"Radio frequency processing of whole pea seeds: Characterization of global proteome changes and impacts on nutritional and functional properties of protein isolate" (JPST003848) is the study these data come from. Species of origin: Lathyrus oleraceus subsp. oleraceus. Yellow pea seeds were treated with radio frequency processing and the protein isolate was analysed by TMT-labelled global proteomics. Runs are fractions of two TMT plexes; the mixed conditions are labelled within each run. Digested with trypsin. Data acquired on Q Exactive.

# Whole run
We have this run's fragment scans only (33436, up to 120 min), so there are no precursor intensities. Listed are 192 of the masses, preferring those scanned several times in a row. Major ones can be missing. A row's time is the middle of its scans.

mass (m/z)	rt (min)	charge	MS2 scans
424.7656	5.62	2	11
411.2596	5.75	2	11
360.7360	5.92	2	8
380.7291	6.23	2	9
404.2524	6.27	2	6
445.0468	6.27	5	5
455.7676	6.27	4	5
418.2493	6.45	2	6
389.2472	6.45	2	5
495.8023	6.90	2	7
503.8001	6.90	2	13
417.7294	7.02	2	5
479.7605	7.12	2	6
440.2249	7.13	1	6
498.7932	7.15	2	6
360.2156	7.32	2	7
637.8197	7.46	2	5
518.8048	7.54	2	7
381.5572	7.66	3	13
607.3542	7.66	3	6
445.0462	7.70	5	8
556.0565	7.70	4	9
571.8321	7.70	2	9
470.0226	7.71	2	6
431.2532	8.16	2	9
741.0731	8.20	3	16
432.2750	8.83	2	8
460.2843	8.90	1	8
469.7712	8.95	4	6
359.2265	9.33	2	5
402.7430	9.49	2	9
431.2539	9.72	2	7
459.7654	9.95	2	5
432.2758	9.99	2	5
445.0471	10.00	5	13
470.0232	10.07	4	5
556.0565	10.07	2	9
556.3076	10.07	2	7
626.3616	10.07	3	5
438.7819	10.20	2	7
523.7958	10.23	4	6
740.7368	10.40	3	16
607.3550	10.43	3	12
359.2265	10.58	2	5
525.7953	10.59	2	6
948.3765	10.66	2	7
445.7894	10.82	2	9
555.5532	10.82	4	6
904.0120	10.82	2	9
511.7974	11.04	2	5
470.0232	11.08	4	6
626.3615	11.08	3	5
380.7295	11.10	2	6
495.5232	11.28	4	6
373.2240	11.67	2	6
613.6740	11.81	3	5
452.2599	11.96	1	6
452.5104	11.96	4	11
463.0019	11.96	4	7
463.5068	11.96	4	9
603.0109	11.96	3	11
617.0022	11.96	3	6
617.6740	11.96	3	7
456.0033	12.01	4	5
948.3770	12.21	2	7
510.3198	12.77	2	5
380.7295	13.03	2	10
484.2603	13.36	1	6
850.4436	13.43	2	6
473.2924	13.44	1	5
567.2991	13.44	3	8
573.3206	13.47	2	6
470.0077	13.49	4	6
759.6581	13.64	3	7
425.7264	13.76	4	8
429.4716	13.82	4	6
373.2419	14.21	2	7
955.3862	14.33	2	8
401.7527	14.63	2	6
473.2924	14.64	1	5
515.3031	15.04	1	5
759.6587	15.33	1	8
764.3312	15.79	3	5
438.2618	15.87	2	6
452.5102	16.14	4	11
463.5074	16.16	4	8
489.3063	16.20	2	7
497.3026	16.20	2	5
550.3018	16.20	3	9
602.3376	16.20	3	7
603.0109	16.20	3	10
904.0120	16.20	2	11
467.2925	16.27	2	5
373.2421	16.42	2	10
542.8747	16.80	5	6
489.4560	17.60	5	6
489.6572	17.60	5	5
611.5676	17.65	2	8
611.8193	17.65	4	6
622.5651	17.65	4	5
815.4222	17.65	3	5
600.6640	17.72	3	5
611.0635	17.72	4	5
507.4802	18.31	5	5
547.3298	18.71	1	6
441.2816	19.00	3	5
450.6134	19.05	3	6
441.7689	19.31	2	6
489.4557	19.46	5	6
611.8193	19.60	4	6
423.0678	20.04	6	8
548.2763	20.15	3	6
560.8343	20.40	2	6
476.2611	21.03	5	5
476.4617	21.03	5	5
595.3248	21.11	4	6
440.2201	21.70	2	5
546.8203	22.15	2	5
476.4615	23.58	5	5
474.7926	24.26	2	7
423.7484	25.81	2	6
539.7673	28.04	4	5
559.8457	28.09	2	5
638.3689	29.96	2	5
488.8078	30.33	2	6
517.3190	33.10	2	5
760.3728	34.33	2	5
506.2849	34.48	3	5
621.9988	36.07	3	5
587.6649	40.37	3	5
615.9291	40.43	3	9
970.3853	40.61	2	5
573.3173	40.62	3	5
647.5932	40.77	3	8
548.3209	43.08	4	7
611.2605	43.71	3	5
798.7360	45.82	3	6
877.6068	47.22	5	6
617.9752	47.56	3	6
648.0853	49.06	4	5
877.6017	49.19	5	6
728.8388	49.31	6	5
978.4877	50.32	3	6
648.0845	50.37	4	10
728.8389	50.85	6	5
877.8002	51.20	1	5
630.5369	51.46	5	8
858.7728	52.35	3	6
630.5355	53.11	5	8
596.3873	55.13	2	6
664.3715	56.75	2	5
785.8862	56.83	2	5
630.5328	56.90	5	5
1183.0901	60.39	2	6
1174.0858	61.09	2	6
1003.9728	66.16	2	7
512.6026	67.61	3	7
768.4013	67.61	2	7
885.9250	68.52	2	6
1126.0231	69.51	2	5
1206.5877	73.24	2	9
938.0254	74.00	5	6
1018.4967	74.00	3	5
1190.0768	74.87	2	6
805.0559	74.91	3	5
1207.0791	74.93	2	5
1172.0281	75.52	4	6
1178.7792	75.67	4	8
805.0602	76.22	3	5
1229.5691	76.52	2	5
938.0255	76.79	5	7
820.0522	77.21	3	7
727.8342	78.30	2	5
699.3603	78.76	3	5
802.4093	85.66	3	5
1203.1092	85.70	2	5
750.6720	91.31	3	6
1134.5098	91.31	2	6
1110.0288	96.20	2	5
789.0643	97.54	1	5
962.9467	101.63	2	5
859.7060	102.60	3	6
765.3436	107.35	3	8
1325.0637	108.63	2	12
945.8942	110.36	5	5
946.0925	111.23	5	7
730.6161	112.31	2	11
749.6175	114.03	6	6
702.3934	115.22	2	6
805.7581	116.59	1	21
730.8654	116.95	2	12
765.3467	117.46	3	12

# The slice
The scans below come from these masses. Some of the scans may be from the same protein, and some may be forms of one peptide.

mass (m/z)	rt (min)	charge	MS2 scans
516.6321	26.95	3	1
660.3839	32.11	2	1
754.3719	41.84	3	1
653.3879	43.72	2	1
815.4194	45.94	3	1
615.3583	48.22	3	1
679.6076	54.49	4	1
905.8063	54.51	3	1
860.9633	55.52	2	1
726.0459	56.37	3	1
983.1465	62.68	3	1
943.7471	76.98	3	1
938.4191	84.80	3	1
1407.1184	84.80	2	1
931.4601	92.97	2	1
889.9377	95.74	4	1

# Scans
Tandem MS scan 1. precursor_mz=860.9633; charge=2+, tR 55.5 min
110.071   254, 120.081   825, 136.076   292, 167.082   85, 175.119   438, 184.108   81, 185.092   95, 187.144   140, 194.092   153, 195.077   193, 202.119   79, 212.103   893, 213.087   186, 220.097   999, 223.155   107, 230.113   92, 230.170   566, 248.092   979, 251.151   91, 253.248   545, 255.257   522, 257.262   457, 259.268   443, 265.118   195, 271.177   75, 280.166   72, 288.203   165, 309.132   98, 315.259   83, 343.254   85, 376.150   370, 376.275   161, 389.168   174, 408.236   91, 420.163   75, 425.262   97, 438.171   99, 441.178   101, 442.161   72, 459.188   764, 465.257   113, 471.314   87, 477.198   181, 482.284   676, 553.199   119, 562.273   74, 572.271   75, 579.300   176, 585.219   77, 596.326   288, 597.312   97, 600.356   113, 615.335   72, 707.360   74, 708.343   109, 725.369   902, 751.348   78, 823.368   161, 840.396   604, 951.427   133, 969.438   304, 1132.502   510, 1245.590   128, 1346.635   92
Annotation: none made
Proposed peptides: not identified

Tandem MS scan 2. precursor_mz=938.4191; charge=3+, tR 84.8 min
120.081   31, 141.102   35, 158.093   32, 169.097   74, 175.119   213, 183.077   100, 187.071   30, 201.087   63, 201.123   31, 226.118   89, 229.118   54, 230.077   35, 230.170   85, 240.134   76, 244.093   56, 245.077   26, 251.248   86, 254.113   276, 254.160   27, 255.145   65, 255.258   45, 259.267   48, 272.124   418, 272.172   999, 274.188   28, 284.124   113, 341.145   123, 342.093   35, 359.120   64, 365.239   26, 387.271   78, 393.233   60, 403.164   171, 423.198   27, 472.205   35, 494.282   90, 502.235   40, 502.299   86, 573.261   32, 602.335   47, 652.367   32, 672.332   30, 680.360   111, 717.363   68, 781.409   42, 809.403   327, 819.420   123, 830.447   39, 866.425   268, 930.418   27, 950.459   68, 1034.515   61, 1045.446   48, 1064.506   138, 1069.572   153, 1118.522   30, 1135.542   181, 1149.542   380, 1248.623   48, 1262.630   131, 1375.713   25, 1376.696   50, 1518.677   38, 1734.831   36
Annotation:
y1: 175.119
y2: 274.188
y3: 387.271
y4: 502.299
y7: 819.420
y8: 950.459
y9: 1064.506
y10: 1135.542
y11: 1248.623
y12: 1376.696
b2: 201.087
b3: 272.124
b4: 403.164
b5: 502.235
y1-NH3: 158.093
y10-NH3: 1118.522
b2-H2O: 183.077
b3-H2O: 254.113
int DDQ: 359.120
int DDQL: 472.205
immonium F: 120.081
Proposed peptides:
1. [Acetyl]-ASAMVEDANFEDDQLANMTTDDIVR, 0.90
Protein: TATA-binding protein (KIW84_015806, A0A9D5H0W8)

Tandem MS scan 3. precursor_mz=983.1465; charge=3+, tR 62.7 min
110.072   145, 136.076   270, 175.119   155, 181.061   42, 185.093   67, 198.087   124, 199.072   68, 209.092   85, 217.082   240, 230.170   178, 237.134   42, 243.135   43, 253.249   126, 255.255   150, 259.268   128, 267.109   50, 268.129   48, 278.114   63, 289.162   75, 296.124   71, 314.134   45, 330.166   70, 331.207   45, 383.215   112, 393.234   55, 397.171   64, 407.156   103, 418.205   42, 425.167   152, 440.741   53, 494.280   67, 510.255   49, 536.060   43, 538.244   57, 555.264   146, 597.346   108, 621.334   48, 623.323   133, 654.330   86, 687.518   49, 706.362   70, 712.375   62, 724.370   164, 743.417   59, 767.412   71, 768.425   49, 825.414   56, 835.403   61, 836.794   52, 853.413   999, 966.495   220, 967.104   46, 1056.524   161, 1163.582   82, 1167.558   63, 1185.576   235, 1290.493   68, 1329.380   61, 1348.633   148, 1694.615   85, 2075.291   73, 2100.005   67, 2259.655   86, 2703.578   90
Annotation:
y1: 175.119
y2: 289.162
y3: 418.205
y4: 555.264
y5: 654.330
y6: 767.412
b1: 393.234
b2: 494.280
b3: 623.323
b4: 724.370
b5: 853.413
b6: 966.495
b4-H2O: 706.362
b5-H2O: 835.403
b8-H2O: 1163.582
a5: 825.414
int VH: 237.134
int EI: 243.135
int HE: 267.109
int YN: 278.114
int NYE: 407.156
immonium H: 110.072
immonium Y: 136.076
intact tag: 230.170
Proposed peptides:
1. [TMT6plex]-YTETEIQSVYNYETTELVHENR, 0.99
Protein: inositol-3-phosphate synthase (KIW84_052674, A0A9D4WQZ3)

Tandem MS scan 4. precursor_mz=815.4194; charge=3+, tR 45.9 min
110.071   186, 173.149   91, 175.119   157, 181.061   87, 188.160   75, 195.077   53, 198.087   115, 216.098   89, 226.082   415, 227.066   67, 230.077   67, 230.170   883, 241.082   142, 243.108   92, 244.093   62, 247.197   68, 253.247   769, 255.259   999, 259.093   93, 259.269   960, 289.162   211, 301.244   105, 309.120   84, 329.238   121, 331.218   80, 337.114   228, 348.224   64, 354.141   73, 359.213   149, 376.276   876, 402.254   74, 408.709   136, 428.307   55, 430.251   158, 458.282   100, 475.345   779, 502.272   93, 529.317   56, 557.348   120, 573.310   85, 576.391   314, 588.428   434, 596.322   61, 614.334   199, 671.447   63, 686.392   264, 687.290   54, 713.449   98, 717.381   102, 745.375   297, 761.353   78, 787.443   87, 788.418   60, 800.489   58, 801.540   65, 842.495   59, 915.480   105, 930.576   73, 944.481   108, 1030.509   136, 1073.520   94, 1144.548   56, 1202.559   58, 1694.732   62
Annotation:
y1: 376.276
y2: 475.345
y3: 576.391
y4: 713.449
y5: 842.495
b1: 359.213
b2: 430.251
b4: 614.334
b5: 745.375
b7: 915.480
b8: 1030.509
b9: 1144.548
y4-H2O++: 348.224
b4-H2O: 596.322
a1: 331.218
a2: 402.254
a5: 717.381
immonium H: 110.071
intact tag: 230.170
Proposed peptides:
1. [TMT6plex]-EAPSMAVDNVETEEHTVK[TMT6plex], 0.99
Protein: BSD domain-containing protein (KIW84_025039, A0A9D4YJ94)

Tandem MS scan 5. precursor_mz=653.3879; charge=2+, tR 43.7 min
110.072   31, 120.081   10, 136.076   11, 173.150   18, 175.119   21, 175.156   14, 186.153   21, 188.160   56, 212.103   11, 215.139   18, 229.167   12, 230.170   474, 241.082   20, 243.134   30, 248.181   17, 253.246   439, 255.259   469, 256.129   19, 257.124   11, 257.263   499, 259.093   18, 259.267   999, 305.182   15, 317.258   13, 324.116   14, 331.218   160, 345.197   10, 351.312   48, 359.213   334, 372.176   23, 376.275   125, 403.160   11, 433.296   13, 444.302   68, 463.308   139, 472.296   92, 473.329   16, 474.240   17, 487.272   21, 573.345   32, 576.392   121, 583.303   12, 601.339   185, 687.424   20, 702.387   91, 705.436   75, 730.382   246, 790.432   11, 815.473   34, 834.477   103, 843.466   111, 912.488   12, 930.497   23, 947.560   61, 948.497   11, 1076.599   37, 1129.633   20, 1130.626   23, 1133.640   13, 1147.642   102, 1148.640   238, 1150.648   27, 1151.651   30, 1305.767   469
Annotation:
y1: 376.275
y3: 576.392
y4: 705.436
y5: 834.477
y6: 947.560
b1: 359.213
b2: 472.296
b3: 601.339
b4: 730.382
b6: 930.497
y4-H2O: 687.424
b6-H2O: 912.488
a1: 331.218
a2: 444.302
a3: 573.345
a4: 702.387
parent: 1305.767
int LEE: 372.176
intact tag: 230.170
Proposed peptides:
1. [TMT6plex]-ELEETVK[TMT6plex], 0.65
Protein: mTERF protein (KIW84_014252, A0A9D5GYW3), if the peptide is right

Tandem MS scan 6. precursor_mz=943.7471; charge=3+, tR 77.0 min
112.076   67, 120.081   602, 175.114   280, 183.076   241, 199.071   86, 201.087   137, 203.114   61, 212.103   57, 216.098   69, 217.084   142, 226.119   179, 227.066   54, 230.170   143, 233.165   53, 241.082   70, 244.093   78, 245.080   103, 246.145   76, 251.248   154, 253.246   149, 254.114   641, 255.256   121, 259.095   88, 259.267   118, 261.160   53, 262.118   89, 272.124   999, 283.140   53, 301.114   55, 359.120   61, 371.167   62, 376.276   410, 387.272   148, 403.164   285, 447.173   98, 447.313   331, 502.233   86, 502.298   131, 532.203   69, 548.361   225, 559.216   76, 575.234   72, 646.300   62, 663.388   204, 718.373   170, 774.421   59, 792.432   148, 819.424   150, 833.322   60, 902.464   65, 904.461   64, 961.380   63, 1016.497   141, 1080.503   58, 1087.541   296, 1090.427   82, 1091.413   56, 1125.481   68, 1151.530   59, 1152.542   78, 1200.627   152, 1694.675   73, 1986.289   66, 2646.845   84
Against scan 2, this peptide measures about 15.98 Da heavier. Shared peaks include that scan's b2, b3, b4, b5, y3, y4 and y7. Moved by the same mass: that scan's y9 to 1080.503, y10 to 1151.530.
Annotation:
y3: 387.272
y4: 502.298
y6: 718.373
y7: 819.424
y9: 1080.503
y10: 1151.530
b2: 201.087
b3: 272.124
b4: 403.164
b5: 502.233
y8-CH4SO: 902.464
y9-CH4SO: 1016.497
y10-CH4SO: 1087.541
y11-CH4SO: 1200.627
b2-H2O: 183.076
b3-H2O: 254.114
int DAN: 301.114
int DDQ: 359.120
immonium F: 120.081
y10 isotope: 1152.542
Proposed peptides:
1. [Acetyl]-ASAMVEDANFEDDQLANM[Oxidation]TTDDIVR, 0.90
Protein: TATA-binding protein (KIW84_015806, A0A9D5H0W8)

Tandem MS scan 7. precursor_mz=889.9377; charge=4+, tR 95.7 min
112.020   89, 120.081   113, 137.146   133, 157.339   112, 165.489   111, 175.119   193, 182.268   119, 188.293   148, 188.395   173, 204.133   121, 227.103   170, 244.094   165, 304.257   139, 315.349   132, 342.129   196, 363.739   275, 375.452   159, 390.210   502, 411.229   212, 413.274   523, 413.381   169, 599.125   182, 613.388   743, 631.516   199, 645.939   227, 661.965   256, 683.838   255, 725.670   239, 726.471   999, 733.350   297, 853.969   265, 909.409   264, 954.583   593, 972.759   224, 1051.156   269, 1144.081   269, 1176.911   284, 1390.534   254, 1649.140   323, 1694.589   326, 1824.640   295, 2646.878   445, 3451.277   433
Annotation:
y1: 175.119
y3: 390.210
y6: 733.350
b4: 613.388
b5: 726.471
b7: 954.583
int DGA: 244.094
int PED: 342.129
Proposed peptides:
1. [TMT6plex]-LVGNIVEILEMNPEDEAEEDGANIDLDSQR, 0.60
Protein: TATA-binding protein (KIW84_015806, A0A9D5H0W8), if the peptide is right

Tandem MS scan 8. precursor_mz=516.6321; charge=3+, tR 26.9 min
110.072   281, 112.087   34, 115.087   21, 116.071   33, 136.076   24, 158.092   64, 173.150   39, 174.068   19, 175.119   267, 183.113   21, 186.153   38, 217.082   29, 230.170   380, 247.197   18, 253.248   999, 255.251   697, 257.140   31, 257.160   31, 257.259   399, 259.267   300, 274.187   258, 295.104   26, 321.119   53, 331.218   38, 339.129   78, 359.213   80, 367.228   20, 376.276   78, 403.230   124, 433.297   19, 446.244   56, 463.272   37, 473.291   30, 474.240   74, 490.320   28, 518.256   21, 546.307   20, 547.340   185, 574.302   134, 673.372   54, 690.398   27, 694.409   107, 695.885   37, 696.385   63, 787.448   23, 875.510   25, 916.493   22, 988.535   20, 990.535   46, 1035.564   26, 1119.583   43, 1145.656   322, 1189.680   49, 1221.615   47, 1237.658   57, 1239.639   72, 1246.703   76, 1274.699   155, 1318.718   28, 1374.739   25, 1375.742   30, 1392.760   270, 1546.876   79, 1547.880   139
Annotation:
y1: 175.119
y2: 274.187
y3: 403.230
y4: 518.256
y5: 875.510
y8: 1189.680
b1: 359.213
b2: 446.244
b3: 574.302
b4: 673.372
b6: 1145.656
b7: 1274.699
y1-NH3: 158.092
y2-NH3: 257.160
a1: 331.218
a3: 546.307
a7: 1246.703
parent: 1547.880
immonium R-NH3: 112.087
intact tag: 230.170
Proposed peptides:
1. [TMT6plex]-ESQVK[TMT6plex]DEVR, 0.99
Protein: threonine--tRNA ligase (KIW84_023212, A0A9D5B665)

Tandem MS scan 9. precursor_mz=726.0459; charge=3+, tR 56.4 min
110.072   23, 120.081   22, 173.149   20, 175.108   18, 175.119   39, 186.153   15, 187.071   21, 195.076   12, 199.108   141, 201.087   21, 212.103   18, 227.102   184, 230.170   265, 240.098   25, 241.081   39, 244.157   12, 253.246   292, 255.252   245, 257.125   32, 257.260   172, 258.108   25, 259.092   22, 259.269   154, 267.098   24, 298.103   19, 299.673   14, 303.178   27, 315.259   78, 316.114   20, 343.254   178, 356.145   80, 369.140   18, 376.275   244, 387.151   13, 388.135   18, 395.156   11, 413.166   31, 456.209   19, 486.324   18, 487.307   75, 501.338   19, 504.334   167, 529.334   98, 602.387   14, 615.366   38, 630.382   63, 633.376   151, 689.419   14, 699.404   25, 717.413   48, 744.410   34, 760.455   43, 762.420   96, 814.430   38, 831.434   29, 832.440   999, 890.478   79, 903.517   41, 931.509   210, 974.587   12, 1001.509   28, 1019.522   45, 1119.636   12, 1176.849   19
Annotation:
y1: 376.275
y2: 504.334
y3: 633.376
y4: 762.420
y6: 890.478
y7: 1019.522
b1: 343.254
b2: 529.334
b3: 630.382
b4: 717.413
b5: 832.440
b6: 931.509
y2-H2O: 486.324
y2-NH3: 487.307
y2-NH3++: 244.157
y3-H2O: 615.366
y4-H2O: 744.410
y7-H2O: 1001.509
b4-H2O: 699.404
b5-H2O: 814.430
a1: 315.259
a2: 501.338
a3: 602.387
a4: 689.419
a6: 903.517
int EG: 187.071
int PE-CO: 199.108
int AE: 201.087
int PE: 227.102
int EQ-H2O: 240.098
int EE-H2O: 241.081
int EQ: 258.108
int EE: 259.092
int EEG-H2O: 298.103
int EEG: 316.114
int PEE: 356.145
int EEQ-H2O: 369.140
int EEQ: 387.151
int PEEG: 413.166
intact tag: 230.170
Proposed peptides:
1. [TMT6plex]-LWTSDVPEEGAEEQK[TMT6plex], 0.99
Protein: 14-3-3-like protein GF14-C, variant 2 (KIW84_015278, A0A9D5H0E7)

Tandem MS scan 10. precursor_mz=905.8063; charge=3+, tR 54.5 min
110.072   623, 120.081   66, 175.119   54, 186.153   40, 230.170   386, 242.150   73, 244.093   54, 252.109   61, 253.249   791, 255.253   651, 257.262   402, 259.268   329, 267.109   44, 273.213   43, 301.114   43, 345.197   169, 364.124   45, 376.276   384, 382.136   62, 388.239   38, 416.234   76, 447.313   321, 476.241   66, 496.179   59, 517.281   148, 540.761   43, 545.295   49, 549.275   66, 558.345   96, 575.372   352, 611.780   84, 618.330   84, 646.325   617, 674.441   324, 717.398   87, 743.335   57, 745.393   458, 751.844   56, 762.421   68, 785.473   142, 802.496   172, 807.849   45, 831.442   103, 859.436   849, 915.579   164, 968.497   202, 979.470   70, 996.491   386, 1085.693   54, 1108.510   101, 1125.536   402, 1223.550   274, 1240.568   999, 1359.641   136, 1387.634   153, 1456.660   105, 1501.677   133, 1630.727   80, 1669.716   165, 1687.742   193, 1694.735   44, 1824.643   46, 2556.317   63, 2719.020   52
Annotation:
y1: 376.276
y2: 447.313
y3: 575.372
y4: 674.441
y5: 802.496
y6: 915.579
y8: 1085.693
b1: 345.197
b2: 416.234
b3: 517.281
b4: 646.325
b5: 745.393
b6: 859.436
b7: 996.491
b8: 1125.536
b9: 1240.568
b10: 1387.634
b11: 1501.677
b12: 1630.727
b13: 1687.742
y3-NH3: 558.345
y5-NH3: 785.473
b7-NH3: 979.470
b8-NH3: 1108.510
b9-H2O++: 611.780
b13-H2O: 1669.716
a2: 388.239
a4: 618.330
a5: 717.398
a6: 831.442
a7: 968.497
a10: 1359.641
int IQ: 242.150
int NE: 244.093
int NH: 252.109
int HE: 267.109
int NEG: 301.114
int HED-H2O: 364.124
int HED: 382.136
int NHED: 496.179
immonium H: 110.072
immonium F: 120.081
intact tag: 230.170
Proposed peptides:
1. [TMT6plex]-DATEVNHEDFNEGIIQVQAK[TMT6plex], 0.99
Protein: TATA-binding protein (KIW84_015806, A0A9D5H0W8)

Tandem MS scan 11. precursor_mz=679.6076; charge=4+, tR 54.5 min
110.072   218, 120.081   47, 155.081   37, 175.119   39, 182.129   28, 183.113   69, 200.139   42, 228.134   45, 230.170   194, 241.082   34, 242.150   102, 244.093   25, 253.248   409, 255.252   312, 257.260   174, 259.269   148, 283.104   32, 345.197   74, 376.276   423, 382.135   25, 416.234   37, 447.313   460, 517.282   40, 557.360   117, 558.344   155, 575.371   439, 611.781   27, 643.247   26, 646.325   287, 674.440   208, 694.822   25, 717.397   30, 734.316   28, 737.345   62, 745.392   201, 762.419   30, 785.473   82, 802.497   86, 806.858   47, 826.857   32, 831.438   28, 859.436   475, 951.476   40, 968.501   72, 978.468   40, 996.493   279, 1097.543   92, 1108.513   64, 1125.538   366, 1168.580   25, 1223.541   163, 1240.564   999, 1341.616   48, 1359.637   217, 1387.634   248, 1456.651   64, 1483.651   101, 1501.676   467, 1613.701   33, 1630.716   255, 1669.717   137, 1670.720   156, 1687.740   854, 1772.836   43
Same neutral mass as scan 10, in a different charge state and at about the same time. Shared peaks include scan 10's b11, b12, b13, y1, y2, y3, y4 and y5.
Annotation:
y1: 376.276
y2: 447.313
y3: 575.371
y4: 674.440
y5: 802.497
b1: 345.197
b2: 416.234
b3: 517.282
b4: 646.325
b5: 745.392
b6: 859.436
b7: 996.493
b8: 1125.538
b9: 1240.564
b10: 1387.634
b11: 1501.676
b12: 1630.716
b13: 1687.740
y3-H2O: 557.360
y3-NH3: 558.344
y5-NH3: 785.473
b8-NH3: 1108.513
b9-NH3: 1223.541
b9-H2O++: 611.781
b12-NH3: 1613.701
b12-H2O++: 806.858
b13-H2O: 1669.717
b13-NH3: 1670.720
a5: 717.397
a6: 831.438
a7: 968.501
a8: 1097.543
a10: 1359.637
int QV-CO: 200.139
int QV: 228.134
int IQ: 242.150
int NE: 244.093
int HED: 382.135
immonium H: 110.072
immonium F: 120.081
intact tag: 230.170
Proposed peptides:
1. [TMT6plex]-DATEVNHEDFNEGIIQVQAK[TMT6plex], 0.99
Protein: TATA-binding protein (KIW84_015806, A0A9D5H0W8)

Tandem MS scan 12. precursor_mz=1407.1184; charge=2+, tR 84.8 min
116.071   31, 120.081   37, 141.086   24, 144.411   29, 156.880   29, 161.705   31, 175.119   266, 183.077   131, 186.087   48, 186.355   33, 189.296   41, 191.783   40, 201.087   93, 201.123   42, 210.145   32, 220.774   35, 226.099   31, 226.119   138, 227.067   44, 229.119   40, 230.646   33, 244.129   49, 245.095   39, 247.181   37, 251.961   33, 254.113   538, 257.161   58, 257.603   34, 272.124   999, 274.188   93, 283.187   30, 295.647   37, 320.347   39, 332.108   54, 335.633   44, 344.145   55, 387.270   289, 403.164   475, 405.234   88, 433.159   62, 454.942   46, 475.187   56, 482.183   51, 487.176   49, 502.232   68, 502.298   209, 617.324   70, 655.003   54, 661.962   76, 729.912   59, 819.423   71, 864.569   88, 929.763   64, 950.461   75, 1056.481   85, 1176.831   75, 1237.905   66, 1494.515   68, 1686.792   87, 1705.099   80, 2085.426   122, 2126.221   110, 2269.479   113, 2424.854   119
Same neutral mass as scan 2, at another charge and at about the same time. The peaks in common include scan 2's b4, b5, y1, y2, y3, y4, y7 and y8.
Annotation:
y1: 175.119
y2: 274.188
y3: 387.270
y4: 502.298
y5: 617.324
y7: 819.423
y8: 950.461
b2: 201.087
b3: 272.124
b4: 403.164
b5: 502.232
y2-NH3: 257.161
b2-H2O: 183.077
b3-H2O: 254.113
a3: 244.129
int AN: 186.087
int VE-CO: 201.123
int VE: 229.119
int TDD: 332.108
int VED: 344.145
int TTDD: 433.159
int MVED: 475.187
immonium F: 120.081
Proposed peptides:
1. [Acetyl]-ASAMVEDANFEDDQLANMTTDDIVR, 0.90
Protein: TATA-binding protein (KIW84_015806, A0A9D5H0W8)

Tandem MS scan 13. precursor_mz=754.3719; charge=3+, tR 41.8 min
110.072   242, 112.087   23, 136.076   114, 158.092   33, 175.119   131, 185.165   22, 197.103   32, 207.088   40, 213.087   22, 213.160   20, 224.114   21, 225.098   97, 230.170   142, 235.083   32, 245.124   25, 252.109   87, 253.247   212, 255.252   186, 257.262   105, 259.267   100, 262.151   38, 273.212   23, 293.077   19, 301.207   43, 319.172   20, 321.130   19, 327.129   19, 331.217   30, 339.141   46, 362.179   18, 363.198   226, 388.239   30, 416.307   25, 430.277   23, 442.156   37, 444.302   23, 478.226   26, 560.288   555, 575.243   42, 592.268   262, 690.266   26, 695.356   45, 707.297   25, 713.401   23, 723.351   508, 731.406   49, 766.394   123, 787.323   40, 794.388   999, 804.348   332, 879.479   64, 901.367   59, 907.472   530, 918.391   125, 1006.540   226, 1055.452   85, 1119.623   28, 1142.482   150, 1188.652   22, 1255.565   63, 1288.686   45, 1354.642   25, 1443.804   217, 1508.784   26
Annotation:
y1: 175.119
y2: 262.151
y3: 363.198
y4: 478.226
y5: 592.268
y6: 707.297
y7: 804.348
y8: 918.391
y9: 1055.452
y10: 1142.482
y11: 1255.565
y12: 1354.642
b1: 301.207
b2: 388.239
b4: 560.288
b5: 723.351
b6: 794.388
b7: 907.472
b8: 1006.540
b9: 1119.623
y1-NH3: 158.092
y2-NH3: 245.124
y5-NH3: 575.243
y6-NH3: 690.266
y7-NH3: 787.323
y8-NH3: 901.367
b10-H2O: 1188.652
a1: 273.212
a5: 695.356
a6: 766.394
a7: 879.479
int IV-CO: 185.165
int SH-CO: 197.103
int SH-H2O: 207.088
int PD: 213.087
int IV: 213.160
int HN-CO: 224.114
int SH: 225.098
int HN: 252.109
int SHN-H2O: 321.130
int NPD: 327.129
int SHN: 339.141
int PDND: 442.156
immonium H: 110.072
immonium R-NH3: 112.087
immonium Y: 136.076
intact tag: 230.170
Proposed peptides:
1. [TMT6plex]-ASGDYAIVISHNPDNDTSR, 0.99
Protein: 60S ribosomal protein L8-3 (KIW84_033644, A0A9D4XWB9)

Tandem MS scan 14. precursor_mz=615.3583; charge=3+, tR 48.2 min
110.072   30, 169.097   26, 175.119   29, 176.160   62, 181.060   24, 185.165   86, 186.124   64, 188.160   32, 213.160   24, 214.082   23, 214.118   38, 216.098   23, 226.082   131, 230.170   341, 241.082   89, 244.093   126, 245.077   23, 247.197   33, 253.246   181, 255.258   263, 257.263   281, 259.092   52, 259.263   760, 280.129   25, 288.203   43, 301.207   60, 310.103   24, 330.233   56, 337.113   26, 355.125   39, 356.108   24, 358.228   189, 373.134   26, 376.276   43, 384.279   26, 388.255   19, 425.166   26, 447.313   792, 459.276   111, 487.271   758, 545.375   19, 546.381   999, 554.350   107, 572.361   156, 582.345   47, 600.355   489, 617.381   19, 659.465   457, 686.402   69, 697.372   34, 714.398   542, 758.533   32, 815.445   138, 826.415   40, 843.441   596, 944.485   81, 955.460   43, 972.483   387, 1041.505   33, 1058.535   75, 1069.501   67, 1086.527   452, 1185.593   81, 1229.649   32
Annotation: none made
Proposed peptides: not identified

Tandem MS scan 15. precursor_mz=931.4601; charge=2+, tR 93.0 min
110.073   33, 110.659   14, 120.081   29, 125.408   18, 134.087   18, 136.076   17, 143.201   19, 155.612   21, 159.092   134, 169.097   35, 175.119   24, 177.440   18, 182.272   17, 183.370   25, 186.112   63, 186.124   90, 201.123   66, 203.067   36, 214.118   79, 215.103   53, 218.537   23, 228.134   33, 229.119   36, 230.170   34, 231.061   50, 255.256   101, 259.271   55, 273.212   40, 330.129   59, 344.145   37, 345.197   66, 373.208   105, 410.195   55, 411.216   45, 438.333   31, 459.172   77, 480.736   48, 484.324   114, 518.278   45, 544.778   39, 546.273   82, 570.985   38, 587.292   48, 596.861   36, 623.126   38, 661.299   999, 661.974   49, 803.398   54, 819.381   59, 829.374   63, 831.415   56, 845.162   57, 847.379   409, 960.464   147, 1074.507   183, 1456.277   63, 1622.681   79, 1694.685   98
Annotation:
b1: 345.197
b3: 546.273
b4: 661.299
b5: 847.379
b6: 960.464
b7: 1074.507
b5-H2O: 829.374
a3: 518.278
a5: 819.381
int NV-CO: 186.124
int DI-CO: 201.123
int DD-CO: 203.067
int NV: 214.118
int VD: 215.103
int LN: 228.134
int DI: 229.119
int DD: 231.061
int VDD: 330.129
int DDI: 344.145
int DDID: 459.172
immonium W: 159.092
intact tag: 230.170
Proposed peptides:
1. [TMT6plex]-DSNDWLNVDDIDVI, 0.90
Protein: BSD domain-containing protein (KIW84_025039, A0A9D4YJ94)

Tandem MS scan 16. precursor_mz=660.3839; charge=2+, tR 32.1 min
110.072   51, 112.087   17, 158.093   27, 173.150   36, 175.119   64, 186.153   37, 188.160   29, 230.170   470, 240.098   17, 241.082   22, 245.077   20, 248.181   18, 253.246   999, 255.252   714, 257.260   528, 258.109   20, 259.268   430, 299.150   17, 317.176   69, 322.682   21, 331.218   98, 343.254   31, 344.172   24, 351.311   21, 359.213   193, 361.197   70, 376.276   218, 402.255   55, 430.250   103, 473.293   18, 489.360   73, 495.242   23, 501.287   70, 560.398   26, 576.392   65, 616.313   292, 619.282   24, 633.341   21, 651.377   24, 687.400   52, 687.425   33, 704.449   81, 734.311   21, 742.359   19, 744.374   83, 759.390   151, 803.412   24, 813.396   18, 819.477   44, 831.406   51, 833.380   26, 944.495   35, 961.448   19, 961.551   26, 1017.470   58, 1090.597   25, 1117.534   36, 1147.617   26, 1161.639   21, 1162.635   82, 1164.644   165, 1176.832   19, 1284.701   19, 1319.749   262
Annotation:
y1: 376.276
y2: 489.360
y3: 576.392
y4: 704.449
y5: 819.477
y7: 961.551
b1: 359.213
b2: 430.250
b3: 501.287
b4: 616.313
b5: 744.374
b6: 831.406
b7: 944.495
y4-NH3: 687.425
b6-H2O: 813.396
a1: 331.218
a2: 402.255
a3: 473.293
a6: 803.412
parent-H2O++: 651.377
int AAD: 258.109
intact tag: 230.170
Proposed peptides:
1. [TMT6plex]-EAADQSLK[TMT6plex], 0.99
Protein: 14-3-3-like protein GF14-C, variant 2 (KIW84_015278, A0A9D5H0E7)

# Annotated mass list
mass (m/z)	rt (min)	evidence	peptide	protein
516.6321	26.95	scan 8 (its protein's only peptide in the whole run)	[TMT6plex]-ESQVK[TMT6plex]DEVR	threonine--tRNA ligase (A0A9D5B665) (rests on one peptide)
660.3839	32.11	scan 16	[TMT6plex]-EAADQSLK[TMT6plex]	14-3-3-like protein GF14-C, variant 2 (A0A9D5H0E7)
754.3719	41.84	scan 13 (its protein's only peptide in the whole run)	[TMT6plex]-ASGDYAIVISHNPDNDTSR	60S ribosomal protein L8-3 (A0A9D4XWB9) (rests on one peptide)
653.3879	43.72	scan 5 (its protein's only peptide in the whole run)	[TMT6plex]-ELEETVK[TMT6plex] (uncertain)	mTERF protein (A0A9D5GYW3), if the peptide is right (rests on one peptide)
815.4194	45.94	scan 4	[TMT6plex]-EAPSMAVDNVETEEHTVK[TMT6plex]	BSD domain-containing protein (A0A9D4YJ94)
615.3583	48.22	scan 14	unknown	-
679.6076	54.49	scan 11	[TMT6plex]-DATEVNHEDFNEGIIQVQAK[TMT6plex]	TATA-binding protein (A0A9D5H0W8)
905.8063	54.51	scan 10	[TMT6plex]-DATEVNHEDFNEGIIQVQAK[TMT6plex]	TATA-binding protein (A0A9D5H0W8)
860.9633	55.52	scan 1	unknown	-
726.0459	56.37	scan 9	[TMT6plex]-LWTSDVPEEGAEEQK[TMT6plex]	14-3-3-like protein GF14-C, variant 2 (A0A9D5H0E7)
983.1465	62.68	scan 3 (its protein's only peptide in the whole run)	[TMT6plex]-YTETEIQSVYNYETTELVHENR	inositol-3-phosphate synthase (A0A9D4WQZ3) (rests on one peptide)
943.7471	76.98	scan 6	[Acetyl]-ASAMVEDANFEDDQLANM[Oxidation]TTDDIVR	TATA-binding protein (A0A9D5H0W8)
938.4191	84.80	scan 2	[Acetyl]-ASAMVEDANFEDDQLANMTTDDIVR	TATA-binding protein (A0A9D5H0W8)
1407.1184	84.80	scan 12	[Acetyl]-ASAMVEDANFEDDQLANMTTDDIVR	TATA-binding protein (A0A9D5H0W8)
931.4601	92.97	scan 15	[TMT6plex]-DSNDWLNVDDIDVI	BSD domain-containing protein (A0A9D4YJ94)
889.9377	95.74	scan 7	[TMT6plex]-LVGNIVEILEMNPEDEAEEDGANIDLDSQR (uncertain)	TATA-binding protein (A0A9D5H0W8), if the peptide is right

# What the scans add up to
- Scans 2, 6, 10, 11 and 12: 2 peptides of TATA-binding protein (KIW84_015806, A0A9D5H0W8). These scans cover residues 2-26 and 395-414 of its 423 residues. Scan 7 may belong here too.
- Scans 4 and 15: 2 peptides of BSD domain-containing protein (KIW84_025039, A0A9D4YJ94). These scans cover residues 345-362 and 530-543 of its 543 residues.
- Scans 9 and 16: 2 peptides of 14-3-3-like protein GF14-C, variant 2 (KIW84_015278, A0A9D5H0E7). These scans cover residues 143-150 and 230-244 of its 257 residues.